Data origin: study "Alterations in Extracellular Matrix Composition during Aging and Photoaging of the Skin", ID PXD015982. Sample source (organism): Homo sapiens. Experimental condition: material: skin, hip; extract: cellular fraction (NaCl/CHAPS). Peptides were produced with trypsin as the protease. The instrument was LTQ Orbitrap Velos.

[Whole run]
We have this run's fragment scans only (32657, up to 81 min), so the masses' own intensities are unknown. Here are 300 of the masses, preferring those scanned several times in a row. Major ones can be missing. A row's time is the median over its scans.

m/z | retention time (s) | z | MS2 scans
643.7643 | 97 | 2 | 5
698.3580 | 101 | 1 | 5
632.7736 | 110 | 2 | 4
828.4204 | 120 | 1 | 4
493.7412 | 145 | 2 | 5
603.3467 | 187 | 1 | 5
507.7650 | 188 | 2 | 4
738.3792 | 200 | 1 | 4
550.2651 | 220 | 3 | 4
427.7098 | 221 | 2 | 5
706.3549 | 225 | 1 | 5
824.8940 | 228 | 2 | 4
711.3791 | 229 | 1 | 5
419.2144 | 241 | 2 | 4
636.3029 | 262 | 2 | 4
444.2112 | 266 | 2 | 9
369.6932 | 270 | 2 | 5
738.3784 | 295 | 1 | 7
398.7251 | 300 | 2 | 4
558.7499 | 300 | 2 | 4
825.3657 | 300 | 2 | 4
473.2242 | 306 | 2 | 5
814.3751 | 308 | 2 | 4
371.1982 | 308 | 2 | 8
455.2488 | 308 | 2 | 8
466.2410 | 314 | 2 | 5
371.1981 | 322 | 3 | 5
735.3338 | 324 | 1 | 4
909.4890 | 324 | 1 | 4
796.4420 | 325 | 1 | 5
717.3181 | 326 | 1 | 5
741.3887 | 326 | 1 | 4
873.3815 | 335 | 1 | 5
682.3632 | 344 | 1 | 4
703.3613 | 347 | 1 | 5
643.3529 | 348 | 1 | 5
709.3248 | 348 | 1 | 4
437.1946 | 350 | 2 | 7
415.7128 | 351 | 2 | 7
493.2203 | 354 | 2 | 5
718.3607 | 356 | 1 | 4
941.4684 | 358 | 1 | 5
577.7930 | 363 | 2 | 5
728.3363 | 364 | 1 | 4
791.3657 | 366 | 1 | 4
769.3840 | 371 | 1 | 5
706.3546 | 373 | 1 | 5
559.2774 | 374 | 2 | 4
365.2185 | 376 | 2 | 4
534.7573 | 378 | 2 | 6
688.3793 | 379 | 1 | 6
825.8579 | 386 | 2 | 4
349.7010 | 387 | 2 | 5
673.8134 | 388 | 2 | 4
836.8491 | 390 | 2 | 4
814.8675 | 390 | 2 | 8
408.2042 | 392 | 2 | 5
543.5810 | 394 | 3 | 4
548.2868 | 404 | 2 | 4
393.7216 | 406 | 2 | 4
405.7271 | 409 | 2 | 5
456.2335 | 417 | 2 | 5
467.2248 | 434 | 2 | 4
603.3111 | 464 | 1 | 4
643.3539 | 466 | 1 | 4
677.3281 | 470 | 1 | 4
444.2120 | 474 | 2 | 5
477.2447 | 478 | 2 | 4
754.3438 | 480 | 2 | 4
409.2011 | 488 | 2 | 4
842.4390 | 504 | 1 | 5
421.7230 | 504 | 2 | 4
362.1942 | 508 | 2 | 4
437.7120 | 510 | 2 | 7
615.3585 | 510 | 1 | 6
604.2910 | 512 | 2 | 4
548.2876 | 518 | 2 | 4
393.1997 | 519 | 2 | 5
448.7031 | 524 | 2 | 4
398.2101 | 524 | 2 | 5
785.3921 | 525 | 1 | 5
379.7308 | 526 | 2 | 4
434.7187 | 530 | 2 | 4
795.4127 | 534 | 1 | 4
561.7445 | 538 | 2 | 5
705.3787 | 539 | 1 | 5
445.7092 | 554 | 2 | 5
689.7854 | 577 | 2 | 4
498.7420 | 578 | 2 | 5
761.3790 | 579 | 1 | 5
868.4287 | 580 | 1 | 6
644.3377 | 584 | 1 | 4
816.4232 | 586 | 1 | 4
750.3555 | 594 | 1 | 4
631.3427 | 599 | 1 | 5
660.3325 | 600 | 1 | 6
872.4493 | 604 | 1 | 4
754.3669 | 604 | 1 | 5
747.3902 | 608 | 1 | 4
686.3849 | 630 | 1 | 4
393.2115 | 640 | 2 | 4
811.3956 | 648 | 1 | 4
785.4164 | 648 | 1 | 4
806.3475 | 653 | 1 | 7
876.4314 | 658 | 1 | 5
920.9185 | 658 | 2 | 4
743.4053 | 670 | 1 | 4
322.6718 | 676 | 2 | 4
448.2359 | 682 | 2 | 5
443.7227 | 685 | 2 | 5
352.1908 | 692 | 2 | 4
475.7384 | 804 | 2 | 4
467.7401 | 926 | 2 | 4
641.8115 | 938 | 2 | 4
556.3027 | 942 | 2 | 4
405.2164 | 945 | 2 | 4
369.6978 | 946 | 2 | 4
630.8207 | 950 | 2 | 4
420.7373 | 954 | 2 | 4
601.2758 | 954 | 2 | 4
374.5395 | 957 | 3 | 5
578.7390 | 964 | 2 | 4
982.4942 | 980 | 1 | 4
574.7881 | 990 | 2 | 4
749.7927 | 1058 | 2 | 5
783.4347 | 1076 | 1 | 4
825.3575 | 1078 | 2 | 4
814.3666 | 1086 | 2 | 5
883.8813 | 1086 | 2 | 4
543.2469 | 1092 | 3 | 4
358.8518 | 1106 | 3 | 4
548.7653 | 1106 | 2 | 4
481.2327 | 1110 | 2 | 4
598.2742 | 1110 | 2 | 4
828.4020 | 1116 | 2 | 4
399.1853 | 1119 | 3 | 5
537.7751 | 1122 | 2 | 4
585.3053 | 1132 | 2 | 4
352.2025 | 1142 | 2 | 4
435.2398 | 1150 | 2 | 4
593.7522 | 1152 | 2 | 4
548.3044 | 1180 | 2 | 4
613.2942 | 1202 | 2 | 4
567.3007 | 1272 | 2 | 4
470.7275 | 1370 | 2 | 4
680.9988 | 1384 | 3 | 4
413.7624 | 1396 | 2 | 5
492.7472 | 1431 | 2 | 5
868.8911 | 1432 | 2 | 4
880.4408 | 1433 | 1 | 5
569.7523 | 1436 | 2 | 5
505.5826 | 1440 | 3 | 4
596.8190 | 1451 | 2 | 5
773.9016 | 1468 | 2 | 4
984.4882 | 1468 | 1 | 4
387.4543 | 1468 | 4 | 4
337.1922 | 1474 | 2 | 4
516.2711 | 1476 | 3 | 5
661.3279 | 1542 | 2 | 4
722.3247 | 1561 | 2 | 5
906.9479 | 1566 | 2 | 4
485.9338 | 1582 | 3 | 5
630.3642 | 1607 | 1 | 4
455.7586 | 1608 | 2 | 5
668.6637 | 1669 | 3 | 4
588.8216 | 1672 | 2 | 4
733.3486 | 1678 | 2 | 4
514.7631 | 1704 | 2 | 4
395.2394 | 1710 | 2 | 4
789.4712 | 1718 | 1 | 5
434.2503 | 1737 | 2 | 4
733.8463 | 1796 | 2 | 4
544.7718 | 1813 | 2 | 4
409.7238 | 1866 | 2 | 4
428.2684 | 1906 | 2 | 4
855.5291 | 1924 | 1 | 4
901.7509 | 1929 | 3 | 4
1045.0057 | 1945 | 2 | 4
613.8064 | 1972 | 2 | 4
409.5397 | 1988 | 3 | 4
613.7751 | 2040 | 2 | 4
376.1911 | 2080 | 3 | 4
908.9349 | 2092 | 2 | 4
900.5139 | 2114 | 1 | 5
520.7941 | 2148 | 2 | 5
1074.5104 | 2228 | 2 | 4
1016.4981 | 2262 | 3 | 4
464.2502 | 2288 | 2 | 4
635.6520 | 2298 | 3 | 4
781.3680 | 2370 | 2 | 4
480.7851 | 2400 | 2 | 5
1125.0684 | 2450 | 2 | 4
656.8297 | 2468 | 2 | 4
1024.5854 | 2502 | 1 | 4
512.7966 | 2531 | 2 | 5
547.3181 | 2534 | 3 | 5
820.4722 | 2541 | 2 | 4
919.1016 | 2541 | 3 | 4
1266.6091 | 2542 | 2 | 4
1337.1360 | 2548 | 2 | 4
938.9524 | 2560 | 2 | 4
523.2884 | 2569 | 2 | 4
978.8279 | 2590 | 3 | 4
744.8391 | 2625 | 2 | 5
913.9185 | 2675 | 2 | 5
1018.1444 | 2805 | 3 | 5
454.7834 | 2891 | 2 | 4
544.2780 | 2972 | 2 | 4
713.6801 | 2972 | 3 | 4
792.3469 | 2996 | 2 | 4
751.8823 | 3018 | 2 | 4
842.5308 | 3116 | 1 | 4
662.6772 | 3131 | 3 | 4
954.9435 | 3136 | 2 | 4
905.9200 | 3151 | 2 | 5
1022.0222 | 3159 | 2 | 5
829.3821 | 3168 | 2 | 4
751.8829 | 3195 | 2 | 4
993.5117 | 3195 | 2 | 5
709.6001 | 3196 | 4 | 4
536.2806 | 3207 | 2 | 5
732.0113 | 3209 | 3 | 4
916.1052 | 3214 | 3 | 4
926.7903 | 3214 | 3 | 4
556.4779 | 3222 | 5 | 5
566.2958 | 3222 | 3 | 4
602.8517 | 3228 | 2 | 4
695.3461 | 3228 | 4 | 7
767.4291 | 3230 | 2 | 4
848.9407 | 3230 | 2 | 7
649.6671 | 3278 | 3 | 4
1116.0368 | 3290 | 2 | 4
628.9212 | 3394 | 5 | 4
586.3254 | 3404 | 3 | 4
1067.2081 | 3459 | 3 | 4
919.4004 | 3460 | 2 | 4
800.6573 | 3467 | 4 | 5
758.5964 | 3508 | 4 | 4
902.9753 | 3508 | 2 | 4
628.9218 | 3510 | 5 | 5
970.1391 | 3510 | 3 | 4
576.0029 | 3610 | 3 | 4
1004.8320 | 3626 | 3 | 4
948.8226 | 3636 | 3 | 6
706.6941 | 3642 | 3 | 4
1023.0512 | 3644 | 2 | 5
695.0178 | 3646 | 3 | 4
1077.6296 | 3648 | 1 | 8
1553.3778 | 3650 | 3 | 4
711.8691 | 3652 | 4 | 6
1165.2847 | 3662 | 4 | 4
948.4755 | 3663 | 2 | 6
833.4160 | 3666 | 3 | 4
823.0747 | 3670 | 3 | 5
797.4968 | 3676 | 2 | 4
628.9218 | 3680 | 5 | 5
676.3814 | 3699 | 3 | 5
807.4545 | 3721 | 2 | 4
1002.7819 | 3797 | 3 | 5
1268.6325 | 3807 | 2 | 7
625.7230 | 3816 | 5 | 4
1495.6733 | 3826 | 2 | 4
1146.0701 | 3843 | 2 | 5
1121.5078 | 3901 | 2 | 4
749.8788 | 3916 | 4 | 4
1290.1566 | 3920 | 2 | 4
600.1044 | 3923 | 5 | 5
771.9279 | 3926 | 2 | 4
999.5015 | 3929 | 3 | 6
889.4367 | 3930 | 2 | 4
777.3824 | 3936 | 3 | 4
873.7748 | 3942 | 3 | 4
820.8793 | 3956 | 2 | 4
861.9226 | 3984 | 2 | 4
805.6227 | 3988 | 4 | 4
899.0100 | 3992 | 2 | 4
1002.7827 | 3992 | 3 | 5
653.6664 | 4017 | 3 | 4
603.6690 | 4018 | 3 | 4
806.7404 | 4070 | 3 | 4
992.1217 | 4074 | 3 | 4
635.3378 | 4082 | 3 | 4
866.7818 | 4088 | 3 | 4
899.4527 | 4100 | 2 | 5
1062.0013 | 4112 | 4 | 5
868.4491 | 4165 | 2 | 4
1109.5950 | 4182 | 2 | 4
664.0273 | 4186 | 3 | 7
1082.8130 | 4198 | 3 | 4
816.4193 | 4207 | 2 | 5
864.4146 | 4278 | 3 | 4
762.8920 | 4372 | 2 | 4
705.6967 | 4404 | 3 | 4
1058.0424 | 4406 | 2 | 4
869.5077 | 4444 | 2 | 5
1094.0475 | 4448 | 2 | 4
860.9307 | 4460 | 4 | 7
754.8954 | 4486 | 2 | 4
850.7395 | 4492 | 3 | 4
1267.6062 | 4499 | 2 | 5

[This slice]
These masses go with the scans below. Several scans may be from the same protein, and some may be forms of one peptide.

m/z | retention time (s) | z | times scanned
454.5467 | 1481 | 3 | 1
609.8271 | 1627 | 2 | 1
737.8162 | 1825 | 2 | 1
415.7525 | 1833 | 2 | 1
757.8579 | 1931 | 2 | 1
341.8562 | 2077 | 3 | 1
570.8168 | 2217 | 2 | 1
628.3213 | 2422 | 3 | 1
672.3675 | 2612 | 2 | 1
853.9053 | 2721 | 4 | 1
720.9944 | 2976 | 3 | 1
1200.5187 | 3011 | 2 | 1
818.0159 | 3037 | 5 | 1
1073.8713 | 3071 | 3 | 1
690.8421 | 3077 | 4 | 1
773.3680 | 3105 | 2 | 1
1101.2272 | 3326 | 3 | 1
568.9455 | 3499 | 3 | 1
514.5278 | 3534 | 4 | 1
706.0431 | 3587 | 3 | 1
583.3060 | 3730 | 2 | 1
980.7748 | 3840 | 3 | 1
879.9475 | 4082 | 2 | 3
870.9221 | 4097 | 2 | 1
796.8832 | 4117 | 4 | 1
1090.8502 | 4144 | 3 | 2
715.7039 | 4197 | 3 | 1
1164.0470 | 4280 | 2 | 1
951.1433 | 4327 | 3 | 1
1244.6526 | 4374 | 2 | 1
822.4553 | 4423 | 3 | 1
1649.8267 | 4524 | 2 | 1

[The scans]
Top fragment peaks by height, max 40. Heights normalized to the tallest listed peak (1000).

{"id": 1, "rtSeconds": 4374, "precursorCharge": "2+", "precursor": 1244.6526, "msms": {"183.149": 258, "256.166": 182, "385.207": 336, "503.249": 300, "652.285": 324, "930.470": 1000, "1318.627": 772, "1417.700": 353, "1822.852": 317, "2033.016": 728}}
Interpreted peaks:
int(EPLY)	503.25
y8	930.47
y12	1318.63
y13	1417.70
y16	1822.85
y18	2033.02
Interpretation: VKVEPLYELVTATDFAYSSTVR, 0.60; another sequence or form, 0.40

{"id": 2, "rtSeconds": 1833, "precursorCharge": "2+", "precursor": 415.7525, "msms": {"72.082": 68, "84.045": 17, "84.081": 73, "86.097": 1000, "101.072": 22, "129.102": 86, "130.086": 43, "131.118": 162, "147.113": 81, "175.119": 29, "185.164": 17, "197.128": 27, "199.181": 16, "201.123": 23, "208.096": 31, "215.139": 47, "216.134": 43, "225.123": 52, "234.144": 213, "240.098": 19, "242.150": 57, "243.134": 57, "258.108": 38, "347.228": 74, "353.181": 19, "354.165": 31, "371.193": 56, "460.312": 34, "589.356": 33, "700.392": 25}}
Interpreted peaks:
Imm-E-H2O	84.05
Imm-K-NH3	84.08
Imm-L/I	86.10
Imm-Q	101.07
y1-H2O	129.10
y1-NH3	130.09
y1	147.11
int(LS)	201.12
int(LE-CO)	215.14
y2-H2O	216.13
b2-NH3	225.12
y2	234.14
b2	242.15
int(LE)	243.13
y3	347.23
int(QLE-H2O)	353.18
int(QLE)	371.19
y5	589.36
y6-NH3	700.39
Interpretation: LQLELSK, 0.65; another sequence or form, 0.35

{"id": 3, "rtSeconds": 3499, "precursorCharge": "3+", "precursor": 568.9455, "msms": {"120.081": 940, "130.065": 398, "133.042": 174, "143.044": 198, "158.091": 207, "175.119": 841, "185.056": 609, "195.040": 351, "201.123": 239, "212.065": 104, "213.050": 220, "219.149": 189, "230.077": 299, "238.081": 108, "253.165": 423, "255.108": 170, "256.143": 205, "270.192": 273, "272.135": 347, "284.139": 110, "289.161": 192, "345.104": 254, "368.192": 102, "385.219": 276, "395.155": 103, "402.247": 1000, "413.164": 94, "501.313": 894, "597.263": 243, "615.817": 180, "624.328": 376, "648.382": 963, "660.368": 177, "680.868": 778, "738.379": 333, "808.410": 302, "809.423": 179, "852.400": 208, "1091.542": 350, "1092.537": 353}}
Interpreted peaks:
Imm-F	120.08
Imm-C(cam)	133.04
y1-NH3	158.09
y1	175.12
b2-H2O	212.07
b2-NH3	213.05
b2	230.08
int(PW-CO)	256.14
int(IR)	270.19
y2-NH3	272.14
int(PW)	284.14
y2	289.16
b3	345.10
y3-NH3	385.22
y3	402.25
y4	501.31
b5-NH3	597.26
y9-NH3++	615.82
y9++	624.33
y5	648.38
y10++	680.87
y11++	738.38
y6	808.41
y8	1091.54
y8 13C	1092.54
Interpretation: DNDIRPWC[Carbamidomethyl]FVLNR, 0.99

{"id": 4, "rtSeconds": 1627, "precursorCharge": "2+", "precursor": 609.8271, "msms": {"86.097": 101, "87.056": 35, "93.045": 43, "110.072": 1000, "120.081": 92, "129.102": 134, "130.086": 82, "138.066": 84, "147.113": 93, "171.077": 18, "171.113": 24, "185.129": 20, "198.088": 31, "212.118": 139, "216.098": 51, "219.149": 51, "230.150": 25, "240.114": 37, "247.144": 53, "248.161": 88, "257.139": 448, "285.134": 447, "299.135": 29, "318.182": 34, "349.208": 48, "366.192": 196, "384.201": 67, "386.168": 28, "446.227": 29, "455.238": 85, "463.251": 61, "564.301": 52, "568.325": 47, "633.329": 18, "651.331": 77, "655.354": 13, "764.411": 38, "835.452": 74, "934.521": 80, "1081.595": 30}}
Interpreted peaks:
Imm-L/I	86.10
Imm-N	87.06
Imm-H	110.07
Imm-F	120.08
y1-H2O	129.10
y1-NH3	130.09
y1	147.11
int(VA)	171.11
int(AL)	185.13
int(TN-H2O)	198.09
int(TN)	216.10
int(FV-CO)	219.15
y2-H2O	230.15
int(FV)	247.14
y2	248.16
a2	257.14
b2	285.13
int(FVA)	318.18
y3	349.21
b3-H2O	366.19
b3	384.20
y4-NH3	446.23
b4	455.24
y4	463.25
y5	564.30
b5	568.33
y6	651.33
b6	655.35
y7	764.41
y8	835.45
y9	934.52
y10	1081.60
Interpretation: HFVALSTNTTK, 0.99

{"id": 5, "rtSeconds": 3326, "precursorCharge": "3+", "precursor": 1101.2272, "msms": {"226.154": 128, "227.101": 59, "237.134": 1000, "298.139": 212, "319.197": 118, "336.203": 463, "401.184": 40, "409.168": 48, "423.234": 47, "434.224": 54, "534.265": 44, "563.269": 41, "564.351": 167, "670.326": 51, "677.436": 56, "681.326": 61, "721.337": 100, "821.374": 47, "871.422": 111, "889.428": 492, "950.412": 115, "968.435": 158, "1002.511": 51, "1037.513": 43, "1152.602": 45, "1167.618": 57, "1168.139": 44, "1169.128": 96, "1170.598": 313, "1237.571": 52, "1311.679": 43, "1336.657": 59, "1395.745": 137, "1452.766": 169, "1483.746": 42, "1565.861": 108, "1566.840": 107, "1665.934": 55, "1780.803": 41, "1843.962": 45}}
Interpreted peaks:
int(PK)	226.15
int(EP)	227.10
b2	237.13
int(PEA)	298.14
y3	319.20
b3	336.20
b4	423.23
y4	434.22
b5-H2O	534.27
y5	563.27
int(PEAMLQ)	670.33
b6	681.33
y7	721.34
b8-H2O	821.37
y9-H2O	871.42
y9	889.43
b9-H2O	950.41
b9	968.44
y10	1002.51
y12-H2O	1152.60
y23++	1167.62
y12	1170.60
y14	1395.75
y15	1452.77
y29++	1483.75
y16	1565.86
Interpretation: VHVSEEGTEPEAMLQVLGPKPALPAGTEDTAK, 0.90

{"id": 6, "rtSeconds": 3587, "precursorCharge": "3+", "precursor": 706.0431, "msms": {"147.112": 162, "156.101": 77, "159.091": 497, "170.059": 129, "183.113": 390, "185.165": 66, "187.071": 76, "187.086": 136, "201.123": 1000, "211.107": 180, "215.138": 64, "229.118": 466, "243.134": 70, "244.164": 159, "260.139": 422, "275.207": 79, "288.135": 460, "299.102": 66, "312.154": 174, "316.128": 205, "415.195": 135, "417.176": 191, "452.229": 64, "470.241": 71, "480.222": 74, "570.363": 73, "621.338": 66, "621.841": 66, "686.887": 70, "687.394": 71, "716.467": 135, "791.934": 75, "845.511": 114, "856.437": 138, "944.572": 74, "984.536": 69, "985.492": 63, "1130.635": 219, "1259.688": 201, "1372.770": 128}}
Interpreted peaks:
y1	147.11
Imm-W	159.09
int(EG)	187.07
a2	201.12
b2-H2O	211.11
int(LE-CO)	215.14
b2	229.12
int(LE)	243.13
int(TW-CO)	260.14
y2	275.21
int(TW)	288.14
b3-H2O	312.15
int(WE)	316.13
int(WEV)	415.20
int(TWE)	417.18
y5-H2O	570.36
y11-H2O++	621.34
y11-NH3++	621.84
y12++	686.89
y12++ 13C	687.39
y6	716.47
y14-H2O++	791.93
y7	845.51
y8	944.57
b17++	985.49
y10	1130.64
y11	1259.69
y12	1372.77
Interpretation: EVTWEVLEGEVEKEALKK, 0.99

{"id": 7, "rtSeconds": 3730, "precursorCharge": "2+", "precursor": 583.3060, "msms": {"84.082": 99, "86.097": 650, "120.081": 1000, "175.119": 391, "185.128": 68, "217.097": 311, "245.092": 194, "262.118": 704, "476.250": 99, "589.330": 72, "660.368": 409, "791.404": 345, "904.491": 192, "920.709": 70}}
Interpreted peaks:
Imm-L/I	86.10
Imm-F	120.08
y1	175.12
int(AI)	185.13
b2-NH3	245.09
b2	262.12
y4	476.25
y5	589.33
y6	660.37
y7	791.40
y8	904.49
Interpretation: FNLMAIVSDR, 0.99

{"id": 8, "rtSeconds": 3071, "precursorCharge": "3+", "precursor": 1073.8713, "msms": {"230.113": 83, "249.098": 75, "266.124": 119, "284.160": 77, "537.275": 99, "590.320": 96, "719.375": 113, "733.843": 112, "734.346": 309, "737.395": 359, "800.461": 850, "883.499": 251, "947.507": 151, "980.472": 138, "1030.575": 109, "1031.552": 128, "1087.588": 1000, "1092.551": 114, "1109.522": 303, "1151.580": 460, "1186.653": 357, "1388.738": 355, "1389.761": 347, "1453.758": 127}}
Interpreted peaks:
int(TQ)	230.11
b2-NH3	249.10
b2	266.12
b5	537.28
y5	590.32
b7-H2O	719.38
b14++	733.84
b7	737.40
y7	800.46
y8-CH4SO	883.50
y8	947.51
b9	980.47
y10-CH4SO	1087.59
b10	1109.52
y10	1151.58
y11-CH4SO	1186.65
y13-CH4SO	1388.74
Interpretation: HQGTITVNEEGTQATTVTTVGFM[Oxidation]PLSTQVR, 0.90

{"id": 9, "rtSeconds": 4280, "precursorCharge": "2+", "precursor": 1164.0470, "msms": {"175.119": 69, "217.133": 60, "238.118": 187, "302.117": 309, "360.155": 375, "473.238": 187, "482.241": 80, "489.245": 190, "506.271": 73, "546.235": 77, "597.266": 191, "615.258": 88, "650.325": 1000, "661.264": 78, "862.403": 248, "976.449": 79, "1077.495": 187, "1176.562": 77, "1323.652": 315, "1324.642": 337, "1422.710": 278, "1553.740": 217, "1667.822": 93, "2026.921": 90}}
Interpreted peaks:
y1	175.12
b3	302.12
int(PFD)	360.16
int(PFDL)	473.24
y4-NH3	489.25
y4	506.27
b5	546.24
y6	650.33
b6	661.26
y8	862.40
y9	976.45
y10	1077.50
y11	1176.56
y13	1422.71
y14	1553.74
Interpretation: P[Oxidation]GMPFDLMVFVTNPDGSPAYR, 0.90; PGM[Oxidation]PFDLMVFVTNPDGSPAYR, 0.10
Localization is not certain.

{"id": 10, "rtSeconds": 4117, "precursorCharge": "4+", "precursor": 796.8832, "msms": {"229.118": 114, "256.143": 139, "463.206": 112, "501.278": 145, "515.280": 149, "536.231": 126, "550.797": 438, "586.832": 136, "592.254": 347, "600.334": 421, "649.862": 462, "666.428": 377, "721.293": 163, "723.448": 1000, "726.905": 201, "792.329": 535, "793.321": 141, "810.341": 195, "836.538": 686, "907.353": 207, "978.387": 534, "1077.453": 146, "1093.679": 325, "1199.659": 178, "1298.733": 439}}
Interpreted peaks:
y4	463.21
b9++	515.28
b10++	550.80
y5	592.25
b11++	600.33
b12++	649.86
y6	721.29
b14++	726.91
y7	792.33
y8	907.35
y9	978.39
y10	1077.45
b11	1199.66
b12	1298.73
Interpretation: GTELQHLLHAVVPGPWQEDVADAEEC[Carbamidomethyl]AGR, 0.90

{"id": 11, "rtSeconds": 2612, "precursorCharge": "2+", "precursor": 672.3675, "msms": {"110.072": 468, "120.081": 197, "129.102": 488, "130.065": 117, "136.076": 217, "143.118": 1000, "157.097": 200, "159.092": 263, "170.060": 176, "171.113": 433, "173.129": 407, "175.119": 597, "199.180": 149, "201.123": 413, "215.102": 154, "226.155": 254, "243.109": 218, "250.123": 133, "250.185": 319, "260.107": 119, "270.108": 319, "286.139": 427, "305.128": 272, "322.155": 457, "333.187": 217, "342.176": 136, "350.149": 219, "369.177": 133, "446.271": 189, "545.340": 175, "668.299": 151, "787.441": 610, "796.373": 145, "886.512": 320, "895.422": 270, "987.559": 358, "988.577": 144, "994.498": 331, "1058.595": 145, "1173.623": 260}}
Interpreted peaks:
a2	143.12
b2	171.11
int(TV-CO)	173.13
y1	175.12
int(TV)	201.12
int(VD)	215.10
int(NQ)	243.11
b3	286.14
y3	333.19
int(VNQ)	342.18
y4	446.27
y5	545.34
y7	787.44
y8	886.51
y9	987.56
y10	1058.60
y11	1173.62
Interpretation: AVDATVNQVLASR, 0.99

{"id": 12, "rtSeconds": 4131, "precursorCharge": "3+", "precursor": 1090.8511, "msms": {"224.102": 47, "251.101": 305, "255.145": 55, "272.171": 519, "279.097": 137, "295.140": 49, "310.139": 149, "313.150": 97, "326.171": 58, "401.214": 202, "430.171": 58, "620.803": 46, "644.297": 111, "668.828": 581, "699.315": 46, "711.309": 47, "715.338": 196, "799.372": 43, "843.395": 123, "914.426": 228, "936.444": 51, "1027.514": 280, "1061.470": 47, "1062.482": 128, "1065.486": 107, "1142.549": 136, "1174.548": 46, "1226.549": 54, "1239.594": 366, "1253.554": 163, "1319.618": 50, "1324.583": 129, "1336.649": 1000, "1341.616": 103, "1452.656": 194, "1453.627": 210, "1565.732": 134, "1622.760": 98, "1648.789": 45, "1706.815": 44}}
Interpreted peaks:
a2	251.10
y2-NH3	255.15
y2	272.17
b2	279.10
int(PSQ-H2O)	295.14
int(PPD)	310.14
int(PSQ)	313.15
int(PDL)	326.17
y3	401.21
int(EHY)	430.17
y5	644.30
y12++	668.83
y6	715.34
y7	843.40
y8	914.43
y9	1027.51
y10	1142.55
y11	1239.59
b10	1253.55
y12-NH3	1319.62
b11	1324.58
y12	1336.65
b12	1452.66
b13	1565.73
b14	1622.76
y15	1648.79
Interpretation: DYLGDFIEHYAQLGPSQPPDLAQAQDEPR, 0.99

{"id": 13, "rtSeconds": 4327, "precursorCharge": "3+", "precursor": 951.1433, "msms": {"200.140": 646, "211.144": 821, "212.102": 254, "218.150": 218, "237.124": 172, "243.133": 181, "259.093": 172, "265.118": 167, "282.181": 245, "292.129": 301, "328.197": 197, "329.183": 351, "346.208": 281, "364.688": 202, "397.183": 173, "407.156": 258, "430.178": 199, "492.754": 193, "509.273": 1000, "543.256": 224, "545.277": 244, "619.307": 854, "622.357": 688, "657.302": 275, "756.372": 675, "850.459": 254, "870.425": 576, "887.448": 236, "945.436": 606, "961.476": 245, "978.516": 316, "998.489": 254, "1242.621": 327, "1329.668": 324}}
Interpreted peaks:
y2-H2O	200.14
int(PL)	211.14
b2	212.10
y2	218.15
int(TY-CO)	237.12
int(LE)	243.13
int(EE)	259.09
int(TY)	265.12
int(PLA)	282.18
int(YQ)	292.13
y3-H2O	328.20
y3-NH3	329.18
y3	346.21
b4	397.18
int(YQD)	407.16
int(PNAM[Oxidation])	430.18
y4	509.27
int(PNAM[Oxidation]L)	543.26
y5	622.36
b6	657.30
b7	756.37
y7	850.46
b8	870.43
y8	978.52
y10	1242.62
y11	1329.67
Interpretation: NPNAM[Oxidation]LVNLEEPLASTYQDILYQAK, 0.99

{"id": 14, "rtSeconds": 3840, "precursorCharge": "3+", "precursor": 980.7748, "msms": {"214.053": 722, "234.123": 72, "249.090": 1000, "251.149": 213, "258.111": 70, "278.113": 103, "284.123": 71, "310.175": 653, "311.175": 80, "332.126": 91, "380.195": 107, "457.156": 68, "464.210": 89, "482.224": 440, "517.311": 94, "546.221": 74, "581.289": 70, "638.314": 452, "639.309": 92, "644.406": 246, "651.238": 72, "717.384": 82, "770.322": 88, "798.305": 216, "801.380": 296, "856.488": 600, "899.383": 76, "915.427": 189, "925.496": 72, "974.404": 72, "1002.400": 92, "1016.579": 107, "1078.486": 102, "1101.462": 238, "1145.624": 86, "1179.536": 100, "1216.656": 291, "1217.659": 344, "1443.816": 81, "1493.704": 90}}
Interpreted peaks:
b2	249.09
int(YN)	278.11
int(GPE)	284.12
y2	310.18
int(PEDD)	457.16
y4-H2O	464.21
y4	482.22
y5	581.29
y6	638.31
y7	801.38
y8	915.43
y9	1078.49
y10	1179.54
Interpretation: TM[Oxidation]VGFGPEDDHFVAELTYNYGVGDYK, 0.90

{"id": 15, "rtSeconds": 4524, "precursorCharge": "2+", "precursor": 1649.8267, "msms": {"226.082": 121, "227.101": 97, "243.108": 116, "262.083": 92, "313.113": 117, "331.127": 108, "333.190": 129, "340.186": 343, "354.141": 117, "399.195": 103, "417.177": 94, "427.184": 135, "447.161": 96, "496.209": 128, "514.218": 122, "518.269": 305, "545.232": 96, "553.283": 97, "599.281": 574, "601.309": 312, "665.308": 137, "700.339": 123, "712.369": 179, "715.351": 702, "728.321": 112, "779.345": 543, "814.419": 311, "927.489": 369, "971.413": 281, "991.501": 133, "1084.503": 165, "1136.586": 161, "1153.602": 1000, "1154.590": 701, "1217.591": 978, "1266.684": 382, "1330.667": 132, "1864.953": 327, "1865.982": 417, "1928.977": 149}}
Interpreted peaks:
b2-H2O	226.08
b3-H2O	313.11
b3	331.13
y2	333.19
int(IPE)	340.19
b4-NH3	427.18
int(NM[Oxidation]GQ)	447.16
b5-NH3	514.22
y4	518.27
int(PLSWD)	599.28
y5-CH4SO	601.31
y5	665.31
y6-CH4SO	715.35
b7-H2O	728.32
y6	779.35
y7-CH4SO	814.42
b9-NH3	971.41
y8	991.50
b10-NH3	1084.50
y10-CH4SO	1153.60
y10	1217.59
y11-CH4SO	1266.68
y11	1330.67
y16-CH4SO	1864.95
y16	1928.98
Interpretation: QDSLSSQNQLGVLPLSWDIPELVNM[Oxidation]GQWK, 0.90

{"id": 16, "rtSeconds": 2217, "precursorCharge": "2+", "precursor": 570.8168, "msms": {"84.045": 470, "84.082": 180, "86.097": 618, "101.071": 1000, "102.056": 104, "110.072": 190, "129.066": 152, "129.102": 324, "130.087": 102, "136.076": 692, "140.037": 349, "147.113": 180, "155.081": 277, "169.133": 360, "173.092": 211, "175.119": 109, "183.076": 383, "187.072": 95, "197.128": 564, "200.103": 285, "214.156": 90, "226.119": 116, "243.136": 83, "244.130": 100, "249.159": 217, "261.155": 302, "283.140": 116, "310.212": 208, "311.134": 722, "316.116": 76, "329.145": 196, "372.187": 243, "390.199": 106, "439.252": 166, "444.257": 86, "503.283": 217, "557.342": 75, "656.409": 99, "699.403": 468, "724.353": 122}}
Interpreted peaks:
Imm-E-H2O	84.05
Imm-K-NH3	84.08
Imm-L/I	86.10
Imm-Q	101.07
a1	102.06
y1-H2O	129.10
y1-NH3	130.09
y1	147.11
a2	173.09
b2-H2O	183.08
y2-NH3	244.13
y2	261.16
int(LPV)	310.21
b3-H2O	311.13
b3	329.15
y3-H2O	372.19
y3	390.20
int(PVIE)	439.25
y4	503.28
y6	699.40
Interpretation: EAQLPVIENK, 0.99

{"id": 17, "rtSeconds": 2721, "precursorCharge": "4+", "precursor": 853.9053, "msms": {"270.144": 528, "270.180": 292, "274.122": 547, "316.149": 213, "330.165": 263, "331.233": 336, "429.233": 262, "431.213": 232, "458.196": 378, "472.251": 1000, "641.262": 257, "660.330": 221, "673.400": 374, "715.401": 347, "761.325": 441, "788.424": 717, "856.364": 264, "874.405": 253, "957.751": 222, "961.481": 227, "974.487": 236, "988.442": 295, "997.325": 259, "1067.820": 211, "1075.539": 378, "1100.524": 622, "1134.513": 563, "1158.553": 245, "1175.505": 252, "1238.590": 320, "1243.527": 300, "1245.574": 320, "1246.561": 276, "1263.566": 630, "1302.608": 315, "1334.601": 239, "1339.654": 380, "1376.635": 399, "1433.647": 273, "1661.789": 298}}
Interpreted peaks:
int(VTD)	316.15
int(TDL)	330.17
y3	331.23
b4	429.23
int(TDLT)	431.21
int(ADDR)	458.20
y6	673.40
y7	788.42
y24+++	957.75
y9	974.49
b18++	1075.54
y28+++	1100.52
y10	1134.51
y21++	1243.53
y11-H2O	1245.57
y11-NH3	1246.56
y11	1263.57
y12	1376.64
y15	1661.79
Interpretation: LVTDLTK[Carbamidomethyl]VHTEC[Carbamidomethyl]C[Carbamidomethyl]HGDLLEC[Carbamidomethyl]ADDRADLAK, 0.30; another sequence or form, 0.70

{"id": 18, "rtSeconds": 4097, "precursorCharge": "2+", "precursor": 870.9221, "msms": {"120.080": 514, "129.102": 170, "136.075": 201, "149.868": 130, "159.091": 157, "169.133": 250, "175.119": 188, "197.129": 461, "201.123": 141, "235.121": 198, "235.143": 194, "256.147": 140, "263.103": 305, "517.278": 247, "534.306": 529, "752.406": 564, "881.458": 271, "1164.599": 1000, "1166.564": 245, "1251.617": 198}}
Interpreted peaks:
Imm-F	120.08
Imm-Y	136.08
Imm-W	159.09
int(PV-CO)	169.13
y1	175.12
int(PV)	197.13
b2	263.10
y4-NH3	517.28
y4	534.31
y6	752.41
y7	881.46
y9	1164.60
y10	1251.62
Interpretation: FDLNSPWEAFPVYR, 0.99

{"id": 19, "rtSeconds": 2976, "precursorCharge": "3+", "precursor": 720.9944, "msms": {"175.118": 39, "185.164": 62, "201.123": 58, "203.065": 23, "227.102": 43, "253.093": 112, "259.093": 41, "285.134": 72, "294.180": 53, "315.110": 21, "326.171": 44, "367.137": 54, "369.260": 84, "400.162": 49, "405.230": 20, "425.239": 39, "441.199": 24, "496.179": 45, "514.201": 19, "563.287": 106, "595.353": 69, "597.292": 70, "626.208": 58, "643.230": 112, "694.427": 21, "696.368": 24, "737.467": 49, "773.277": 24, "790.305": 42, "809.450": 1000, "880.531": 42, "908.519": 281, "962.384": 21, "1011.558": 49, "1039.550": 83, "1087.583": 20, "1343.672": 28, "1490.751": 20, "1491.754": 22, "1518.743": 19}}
Interpreted peaks:
a2	185.16
int(PE)	227.10
int(HD)	253.09
y2-H2O	259.09
int(FH)	285.13
int(PEV)	326.17
int(HDN)	367.14
b3	369.26
int(FHD)	400.16
b7++	405.23
int(PEVD)	441.20
int(HDNE)	496.18
int(FHDN)	514.20
b5	595.35
y5-NH3	626.21
y5	643.23
b6	694.43
y6-NH3	773.28
y6	790.31
b7	809.45
b8	908.52
y8	962.38
a9	1011.56
b9	1039.55
a13	1490.75
a13 13C	1491.75
b13	1518.74
Interpretation: LVRPEVDVMC[Carbamidomethyl]TAFHDNEE, 0.99

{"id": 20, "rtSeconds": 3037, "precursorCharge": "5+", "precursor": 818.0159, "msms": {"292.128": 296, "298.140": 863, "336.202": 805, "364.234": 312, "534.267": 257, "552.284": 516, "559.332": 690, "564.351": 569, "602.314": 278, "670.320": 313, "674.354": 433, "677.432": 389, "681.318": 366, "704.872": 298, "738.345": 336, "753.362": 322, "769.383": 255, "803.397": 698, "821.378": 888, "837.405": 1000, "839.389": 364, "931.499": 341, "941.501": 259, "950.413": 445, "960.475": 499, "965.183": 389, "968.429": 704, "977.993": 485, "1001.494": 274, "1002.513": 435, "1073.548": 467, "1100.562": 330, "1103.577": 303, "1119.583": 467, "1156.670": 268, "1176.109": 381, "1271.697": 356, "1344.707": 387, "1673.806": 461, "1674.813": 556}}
Compared with scan 5, the neutral mass is about 784.38 Da heavier. The peaks in common include scan 5's b3, b6 and b9. Moved by the same mass: that scan's y3 to 1103.58 (y10 here), y9 to 1673.81 (y16 here).
Interpreted peaks:
int(PEA)	298.14
b3	336.20
b5-H2O	534.27
y5	559.33
int(PEAMLQ)	670.32
y6	674.35
b6	681.32
b7	738.35
y14++	753.36
y7	803.40
b8-H2O	821.38
y16++	837.41
b8	839.39
y8	931.50
b9-H2O	950.41
b9	968.43
y19++	977.99
y10	1103.58
y16	1673.81
y16 13C	1674.81
Interpretation: VHVSEEGTEPEAMLQVLGPKPALPAGTEDTAKEDAANRK, 0.90

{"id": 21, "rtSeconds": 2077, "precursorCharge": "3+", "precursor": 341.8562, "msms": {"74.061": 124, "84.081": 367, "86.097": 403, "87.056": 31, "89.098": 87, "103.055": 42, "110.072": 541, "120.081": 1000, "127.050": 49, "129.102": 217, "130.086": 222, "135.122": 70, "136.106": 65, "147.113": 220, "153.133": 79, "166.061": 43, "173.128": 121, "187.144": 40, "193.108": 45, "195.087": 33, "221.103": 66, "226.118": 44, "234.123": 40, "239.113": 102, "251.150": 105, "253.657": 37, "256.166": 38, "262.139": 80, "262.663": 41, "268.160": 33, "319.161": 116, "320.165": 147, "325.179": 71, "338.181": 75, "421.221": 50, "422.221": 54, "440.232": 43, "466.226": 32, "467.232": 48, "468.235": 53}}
Interpreted peaks: no assignments
Interpretation: not identified

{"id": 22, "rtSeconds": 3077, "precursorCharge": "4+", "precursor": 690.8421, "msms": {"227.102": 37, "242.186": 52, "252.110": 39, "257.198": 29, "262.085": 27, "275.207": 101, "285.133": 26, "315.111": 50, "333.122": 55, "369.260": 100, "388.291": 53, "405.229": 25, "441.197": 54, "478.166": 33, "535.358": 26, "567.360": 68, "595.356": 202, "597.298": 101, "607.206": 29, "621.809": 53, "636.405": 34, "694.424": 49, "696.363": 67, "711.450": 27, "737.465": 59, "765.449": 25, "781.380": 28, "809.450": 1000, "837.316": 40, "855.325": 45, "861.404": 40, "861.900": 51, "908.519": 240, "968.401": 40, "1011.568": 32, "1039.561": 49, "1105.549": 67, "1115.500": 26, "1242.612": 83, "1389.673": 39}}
Compared with scan 19, the neutral mass is about 599.38 Da heavier. The peaks in common include that scan's b3, b5, b6, b7, b7++, b8 and b9. Moved by the same mass: that scan's y5 to 1242.61 (y10 here), y6 to 1389.67 (y11 here).
Interpreted peaks:
int(PE)	227.10
int(LK)	242.19
y2-H2O	257.20
int(C[Carbamidomethyl]T)	262.09
y2	275.21
int(FH)	285.13
int(C[Carbamidomethyl]TA-H2O)	315.11
int(C[Carbamidomethyl]TA)	333.12
b3	369.26
y3	388.29
b7++	405.23
int(PEVD)	441.20
int(HD[Dehydrated]NE)	478.17
y4	535.36
a5	567.36
b5	595.36
y10++	621.81
y5	636.41
b6	694.42
y6	765.45
y13++	781.38
b7	809.45
y14++	861.40
y14++ 13C	861.90
b8	908.52
a9	1011.57
b9	1039.56
y9	1105.55
y10	1242.61
y11	1389.67
Interpretation: LVRPEVDVMC[Carbamidomethyl]TAFHD[Dehydrated]NEETFLKK, 0.70; LVRPEVDVMC[Carbamidomethyl]TAFHDNE[Dehydrated]ETFLKK, 0.15; another sequence or form, 0.15
Localization is not certain.

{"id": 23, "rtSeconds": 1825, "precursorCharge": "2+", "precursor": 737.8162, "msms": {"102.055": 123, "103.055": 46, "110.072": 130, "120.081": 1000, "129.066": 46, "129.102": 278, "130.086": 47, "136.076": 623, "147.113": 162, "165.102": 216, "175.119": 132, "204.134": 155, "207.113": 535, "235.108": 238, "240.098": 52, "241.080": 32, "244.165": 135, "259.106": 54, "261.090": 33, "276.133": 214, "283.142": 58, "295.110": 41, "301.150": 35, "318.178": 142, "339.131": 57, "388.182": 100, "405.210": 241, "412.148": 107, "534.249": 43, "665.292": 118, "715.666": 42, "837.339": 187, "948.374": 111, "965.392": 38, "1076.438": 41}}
Interpreted peaks:
Imm-E	102.06
Imm-F	120.08
y1-H2O	129.10
y1-NH3	130.09
Imm-Y	136.08
y1	147.11
y2	204.13
a2	207.11
b2	235.11
int(SNG)	259.11
int(ME)	261.09
int(FQ)	276.13
y3-NH3	301.15
y3	318.18
y4-NH3	388.18
y4	405.21
y5	534.25
y6	665.29
y8	837.34
y9-NH3	948.37
y9	965.39
y10-NH3	1076.44
Interpretation: AYFQQGDMESNGK, 0.99

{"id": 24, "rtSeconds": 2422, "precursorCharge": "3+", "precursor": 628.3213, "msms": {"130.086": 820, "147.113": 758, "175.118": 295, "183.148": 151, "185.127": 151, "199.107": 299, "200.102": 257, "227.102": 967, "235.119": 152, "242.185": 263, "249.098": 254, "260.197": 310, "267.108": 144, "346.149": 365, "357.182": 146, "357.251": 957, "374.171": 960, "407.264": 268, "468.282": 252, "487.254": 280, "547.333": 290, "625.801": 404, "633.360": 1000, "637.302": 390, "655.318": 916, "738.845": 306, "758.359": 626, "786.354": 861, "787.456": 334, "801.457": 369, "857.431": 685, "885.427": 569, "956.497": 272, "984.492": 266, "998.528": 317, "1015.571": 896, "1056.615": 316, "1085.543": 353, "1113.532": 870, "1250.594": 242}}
Interpreted peaks:
y1-NH3	130.09
y1	147.11
int(PE-CO)	199.11
int(PE)	227.10
int(HP)	235.12
y2-H2O	242.19
int(EH-H2O)	249.10
y2	260.20
int(EH)	267.11
int(PEF)	374.17
y3	407.26
int(PEFL)	487.25
b11++	625.80
y5	633.36
b6-H2O	637.30
b6	655.32
b13++	738.85
a7	758.36
b7	786.35
a8	857.43
b8	885.43
a9	956.50
b9	984.49
y8	998.53
a10	1085.54
b10	1113.53
b11	1250.59
Interpretation: EARPNSMVVEHPEFLK, 0.99

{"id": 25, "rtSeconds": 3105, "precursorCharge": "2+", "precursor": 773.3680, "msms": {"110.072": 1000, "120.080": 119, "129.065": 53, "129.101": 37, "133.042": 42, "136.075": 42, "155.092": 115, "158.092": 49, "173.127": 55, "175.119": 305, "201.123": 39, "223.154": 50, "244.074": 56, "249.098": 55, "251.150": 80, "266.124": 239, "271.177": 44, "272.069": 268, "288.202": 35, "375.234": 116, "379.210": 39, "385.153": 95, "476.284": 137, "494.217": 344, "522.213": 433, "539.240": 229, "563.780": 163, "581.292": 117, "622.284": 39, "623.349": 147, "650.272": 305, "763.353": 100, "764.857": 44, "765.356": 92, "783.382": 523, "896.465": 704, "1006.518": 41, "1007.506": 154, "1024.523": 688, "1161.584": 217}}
Interpreted peaks:
Imm-H	110.07
Imm-F	120.08
Imm-C(cam)	133.04
y1-NH3	158.09
int(SL-CO)	173.13
y1	175.12
int(SL)	201.12
int(IH-CO)	223.15
a2	244.07
int(IH)	251.15
int(HQ)	266.12
y2-NH3	271.18
b2	272.07
y2	288.20
y3	375.23
int(IHQ)	379.21
b3	385.15
y4	476.28
a4	494.22
b4	522.21
int(C[Carbamidomethyl]IHQ)	539.24
y9++	581.29
y5	623.35
b5	650.27
b6	763.35
prec-NH3++	764.86
y6	783.38
y7	896.47
y8-H2O	1006.52
y8-NH3	1007.51
y8	1024.52
y9	1161.58
Interpretation: [Gln->pyro-Glu]-QC[Carbamidomethyl]IHQLC[Carbamidomethyl]FTSLR, 0.99

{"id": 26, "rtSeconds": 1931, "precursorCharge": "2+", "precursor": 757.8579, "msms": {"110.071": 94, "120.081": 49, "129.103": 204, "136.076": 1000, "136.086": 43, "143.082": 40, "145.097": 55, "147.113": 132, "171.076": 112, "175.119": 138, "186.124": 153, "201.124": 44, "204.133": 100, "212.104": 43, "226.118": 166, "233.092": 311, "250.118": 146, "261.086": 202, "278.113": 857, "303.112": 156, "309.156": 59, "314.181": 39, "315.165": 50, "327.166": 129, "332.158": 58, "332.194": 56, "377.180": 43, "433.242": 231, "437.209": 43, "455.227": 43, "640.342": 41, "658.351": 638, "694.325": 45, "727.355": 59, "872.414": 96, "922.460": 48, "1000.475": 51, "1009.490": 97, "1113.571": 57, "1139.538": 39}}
Interpreted peaks:
y1-H2O	129.10
Imm-Y	136.08
y1	147.11
y2-H2O	186.12
y2	204.13
int(PQ)	226.12
a2	250.12
b2-NH3	261.09
b2	278.11
int(TPQ-H2O)	309.16
y3-H2O	314.18
y3-NH3	315.17
int(TPQ)	327.17
y3	332.19
b3	377.18
y4	433.24
int(PQTQ)	455.23
y6-H2O	640.34
y6	658.35
y8	922.46
y9	1009.49
Interpretation: YNVESYTPQTQGK, 0.99

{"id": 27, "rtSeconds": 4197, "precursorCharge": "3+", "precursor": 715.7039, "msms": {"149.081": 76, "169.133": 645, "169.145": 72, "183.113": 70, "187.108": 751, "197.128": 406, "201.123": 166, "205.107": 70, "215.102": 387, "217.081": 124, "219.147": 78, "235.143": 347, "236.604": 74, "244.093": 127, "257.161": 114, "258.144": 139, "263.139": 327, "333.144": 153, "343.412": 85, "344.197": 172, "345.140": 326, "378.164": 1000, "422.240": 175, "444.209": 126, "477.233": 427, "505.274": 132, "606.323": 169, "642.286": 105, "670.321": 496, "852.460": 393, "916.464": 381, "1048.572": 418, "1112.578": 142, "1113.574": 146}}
Interpreted peaks:
int(PV-CO)	169.13
int(VT-H2O)	183.11
a2	187.11
int(PV)	197.13
int(VT)	201.12
b2	215.10
int(TD)	217.08
int(VY-CO)	235.14
int(DQ)	244.09
y2-H2O	257.16
y2-NH3	258.14
int(VY)	263.14
int(PVF)	344.20
int(TDQ)	345.14
b3	378.16
y3	422.24
int(VTDQ)	444.21
b4	477.23
y4-CH4SO	505.27
y5-CH4SO	606.32
y5	670.32
y7-CH4SO	852.46
y7	916.46
y9	1112.58
y9 13C	1113.57
Interpretation: DVYVVTDQIPVFVTM[Oxidation]FQK, 0.90

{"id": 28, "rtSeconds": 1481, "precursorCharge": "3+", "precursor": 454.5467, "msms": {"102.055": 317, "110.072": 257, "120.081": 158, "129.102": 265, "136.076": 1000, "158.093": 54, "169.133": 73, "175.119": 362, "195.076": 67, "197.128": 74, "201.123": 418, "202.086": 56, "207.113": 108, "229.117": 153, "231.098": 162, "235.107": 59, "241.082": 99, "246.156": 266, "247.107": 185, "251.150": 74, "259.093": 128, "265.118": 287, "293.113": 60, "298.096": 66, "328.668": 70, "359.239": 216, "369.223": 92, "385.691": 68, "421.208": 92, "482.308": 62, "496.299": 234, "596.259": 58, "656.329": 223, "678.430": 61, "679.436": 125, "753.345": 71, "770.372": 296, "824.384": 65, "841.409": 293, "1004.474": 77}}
Interpreted peaks:
Imm-E	102.06
Imm-H	110.07
Imm-Y	136.08
y1-NH3	158.09
y1	175.12
a2	201.12
int(YA-CO)	207.11
b2	229.12
int(EE-CO)	231.10
int(YA)	235.11
int(EE-H2O)	241.08
y2	246.16
int(HL)	251.15
int(EE)	259.09
int(EY-CO)	265.12
int(EY)	293.11
int(C[Carbamidomethyl]H)	298.10
y5++	328.67
y3	359.24
y6++	385.69
y7++	421.21
y4	496.30
y5	656.33
y6-NH3	753.35
y6	770.37
y7-NH3	824.38
y7	841.41
y8	1004.47
Interpretation: VEEYANC[Carbamidomethyl]HLAR, 0.99

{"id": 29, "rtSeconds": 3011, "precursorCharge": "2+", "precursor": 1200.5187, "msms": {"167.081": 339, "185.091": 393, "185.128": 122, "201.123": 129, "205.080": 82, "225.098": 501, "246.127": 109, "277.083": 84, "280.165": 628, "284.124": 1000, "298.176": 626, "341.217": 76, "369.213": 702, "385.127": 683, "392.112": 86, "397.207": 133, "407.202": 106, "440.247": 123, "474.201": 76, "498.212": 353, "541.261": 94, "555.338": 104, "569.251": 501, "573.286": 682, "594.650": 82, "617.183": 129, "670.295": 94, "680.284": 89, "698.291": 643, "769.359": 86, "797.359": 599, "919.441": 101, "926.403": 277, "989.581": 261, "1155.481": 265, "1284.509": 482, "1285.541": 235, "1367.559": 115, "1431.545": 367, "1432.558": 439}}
Interpreted peaks:
int(PS-H2O)	167.08
int(PS)	185.09
int(IA)	185.13
int(SL)	201.12
y2	205.08
b2	225.10
int(EM[Oxidation])	277.08
int(LPS-H2O)	280.17
int(PAD)	284.12
int(LPS)	298.18
int(PSLA)	369.21
b3	385.13
int(DEM[Oxidation])	392.11
int(PADL)	397.21
int(PSLAA)	440.25
int(C[Carbamidomethyl]IAE)	474.20
b4	498.21
b5	569.25
y6	573.29
a6	670.30
b6-H2O	680.28
b6	698.29
a7	769.36
b7	797.36
b8	926.40
b10	1155.48
b11	1284.51
b12	1431.55
b12 13C	1432.56
Interpretation: SHC[Carbamidomethyl]IAEVENDEM[Oxidation]PADLPSLAAD, 0.99

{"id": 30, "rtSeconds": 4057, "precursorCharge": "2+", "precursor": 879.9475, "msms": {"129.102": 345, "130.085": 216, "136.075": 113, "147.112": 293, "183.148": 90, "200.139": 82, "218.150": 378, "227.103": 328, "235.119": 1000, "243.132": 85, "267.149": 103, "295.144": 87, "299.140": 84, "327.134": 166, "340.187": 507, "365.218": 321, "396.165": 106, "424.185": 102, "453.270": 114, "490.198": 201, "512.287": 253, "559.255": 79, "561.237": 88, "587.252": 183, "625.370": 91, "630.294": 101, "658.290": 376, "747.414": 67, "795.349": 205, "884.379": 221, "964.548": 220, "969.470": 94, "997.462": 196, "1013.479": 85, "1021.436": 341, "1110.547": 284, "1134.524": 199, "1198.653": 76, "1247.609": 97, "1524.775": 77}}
Interpreted peaks: no assignments
Interpretation: no peptide assigned

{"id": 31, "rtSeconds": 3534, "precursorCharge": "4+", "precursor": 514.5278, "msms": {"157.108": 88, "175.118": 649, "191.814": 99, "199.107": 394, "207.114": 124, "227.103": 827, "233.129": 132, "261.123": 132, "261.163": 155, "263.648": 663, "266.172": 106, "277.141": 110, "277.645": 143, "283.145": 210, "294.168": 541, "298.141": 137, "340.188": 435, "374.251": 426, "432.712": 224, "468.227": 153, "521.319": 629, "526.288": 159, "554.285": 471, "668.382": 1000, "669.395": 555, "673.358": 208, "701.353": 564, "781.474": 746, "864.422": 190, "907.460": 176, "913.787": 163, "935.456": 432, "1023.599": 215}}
Interpreted peaks:
y1-H2O	157.11
y1	175.12
int(PE-CO)	199.11
int(PE)	227.10
int(PY-CO)	233.13
int(PY)	261.12
y4++	261.16
a2	266.17
b2-NH3	277.14
b4++	277.65
b2	294.17
int(APE)	298.14
int(PEL)	340.19
y3	374.25
b6++	432.71
b7++	468.23
y4	521.32
a4	526.29
b4	554.29
y5	668.38
a5	673.36
b5	701.35
y6	781.47
b6	864.42
a7	907.46
b7	935.46
y8	1023.60
Interpretation: RHPYFYAPELLFFAKR, 0.99

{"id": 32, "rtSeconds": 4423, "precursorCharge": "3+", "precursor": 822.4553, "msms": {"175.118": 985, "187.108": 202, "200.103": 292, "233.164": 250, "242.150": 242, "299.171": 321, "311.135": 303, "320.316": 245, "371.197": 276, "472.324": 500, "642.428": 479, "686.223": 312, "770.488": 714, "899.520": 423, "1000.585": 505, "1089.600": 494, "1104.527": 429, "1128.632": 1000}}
Interpreted peaks:
y1	175.12
int(QA)	200.10
int(LQ)	242.15
int(GLQ)	299.17
b4	371.20
y4	472.32
y6	642.43
y7	770.49
y8	899.52
y9	1000.59
y10	1128.63
Interpretation: LEGALWGLQAQAVQTEQAVALLR, 0.90

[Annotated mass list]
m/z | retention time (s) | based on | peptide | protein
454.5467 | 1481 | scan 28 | VEEYANC[Carbamidomethyl]HLAR | TF
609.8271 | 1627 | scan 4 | HFVALSTNTTK | GPI
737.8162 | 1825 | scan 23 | AYFQQGDMESNGK | GPI
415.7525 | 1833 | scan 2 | LQLELSK (uncertain) | LMNA (or a close relative), if the peptide is right
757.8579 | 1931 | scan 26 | YNVESYTPQTQGK | C8B
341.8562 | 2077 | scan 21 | not assigned | -
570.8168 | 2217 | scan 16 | EAQLPVIENK | PLG
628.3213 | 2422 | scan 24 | EARPNSMVVEHPEFLK | GSN
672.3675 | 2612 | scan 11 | AVDATVNQVLASR | PDIA6
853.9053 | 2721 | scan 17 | LVTDLTK[Carbamidomethyl]VHTEC[Carbamidomethyl]C[Carbamidomethyl]HGDLLEC[Carbamidomethyl]ADDRADLAK (only a guess) | ALB, if the peptide is right
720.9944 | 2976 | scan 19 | LVRPEVDVMC[Carbamidomethyl]TAFHDNEE | ALB
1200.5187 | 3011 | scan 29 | SHC[Carbamidomethyl]IAEVENDEM[Oxidation]PADLPSLAAD | ALB
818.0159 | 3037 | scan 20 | VHVSEEGTEPEAMLQVLGPKPALPAGTEDTAKEDAANRK | GSN
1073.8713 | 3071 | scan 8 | HQGTITVNEEGTQATTVTTVGFM[Oxidation]PLSTQVR | SERPIND1
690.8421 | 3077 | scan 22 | LVRPEVDVMC[Carbamidomethyl]TAFHD[Dehydrated]NEETFLKK (site uncertain) | ALB
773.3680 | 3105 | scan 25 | [Gln->pyro-Glu]-QC[Carbamidomethyl]IHQLC[Carbamidomethyl]FTSLR | MFAP5
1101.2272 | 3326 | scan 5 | VHVSEEGTEPEAMLQVLGPKPALPAGTEDTAK | GSN
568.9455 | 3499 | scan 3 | DNDIRPWC[Carbamidomethyl]FVLNR | F12
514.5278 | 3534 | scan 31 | RHPYFYAPELLFFAKR | ALB
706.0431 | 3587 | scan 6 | EVTWEVLEGEVEKEALKK | SSB
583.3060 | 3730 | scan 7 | FNLMAIVSDR | UCHL5
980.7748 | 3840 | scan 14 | TM[Oxidation]VGFGPEDDHFVAELTYNYGVGDYK | GLOD4
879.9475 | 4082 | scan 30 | not assigned | -
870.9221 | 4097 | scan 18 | FDLNSPWEAFPVYR | NDUFS3
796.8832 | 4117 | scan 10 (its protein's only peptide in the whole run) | GTELQHLLHAVVPGPWQEDVADAEEC[Carbamidomethyl]AGR | MST1L (or a close relative) (rests on one peptide)
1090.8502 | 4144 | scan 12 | DYLGDFIEHYAQLGPSQPPDLAQAQDEPR | PURA
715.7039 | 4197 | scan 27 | DVYVVTDQIPVFVTM[Oxidation]FQK | GPNMB
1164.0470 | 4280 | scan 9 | P[Oxidation]GMPFDLMVFVTNPDGSPAYR (site uncertain) | C3
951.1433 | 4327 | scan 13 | NPNAM[Oxidation]LVNLEEPLASTYQDILYQAK | IQGAP1
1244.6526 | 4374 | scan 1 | VKVEPLYELVTATDFAYSSTVR (uncertain) | C8B, if the peptide is right
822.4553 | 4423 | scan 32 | LEGALWGLQAQAVQTEQAVALLR | SCARA5
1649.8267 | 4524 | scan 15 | QDSLSSQNQLGVLPLSWDIPELVNM[Oxidation]GQWK | C3

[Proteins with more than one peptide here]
- Scans 4 and 23: 2 peptides of Glucose-6-phosphate isomerase (GPI, P06744). These scans cover residues 242-252 and 350-362 of its 558 residues.
- Scans 5, 20 and 24: 3 peptides of Gelsolin (GSN, P06396). These scans cover residues 46-61 and 258-296 of its 782 residues.
- Scans 9 and 15: 2 peptides of Complement C3 (C3, P01024). These scans cover residues 177-205 and 366-386 of its 1663 residues.
- Scans 19, 22, 29 and 31: 4 peptides of Albumin (ALB, P02768). These scans cover residues 139-161, 169-184 and 311-332 of its 609 residues. Scan 17 may belong here too.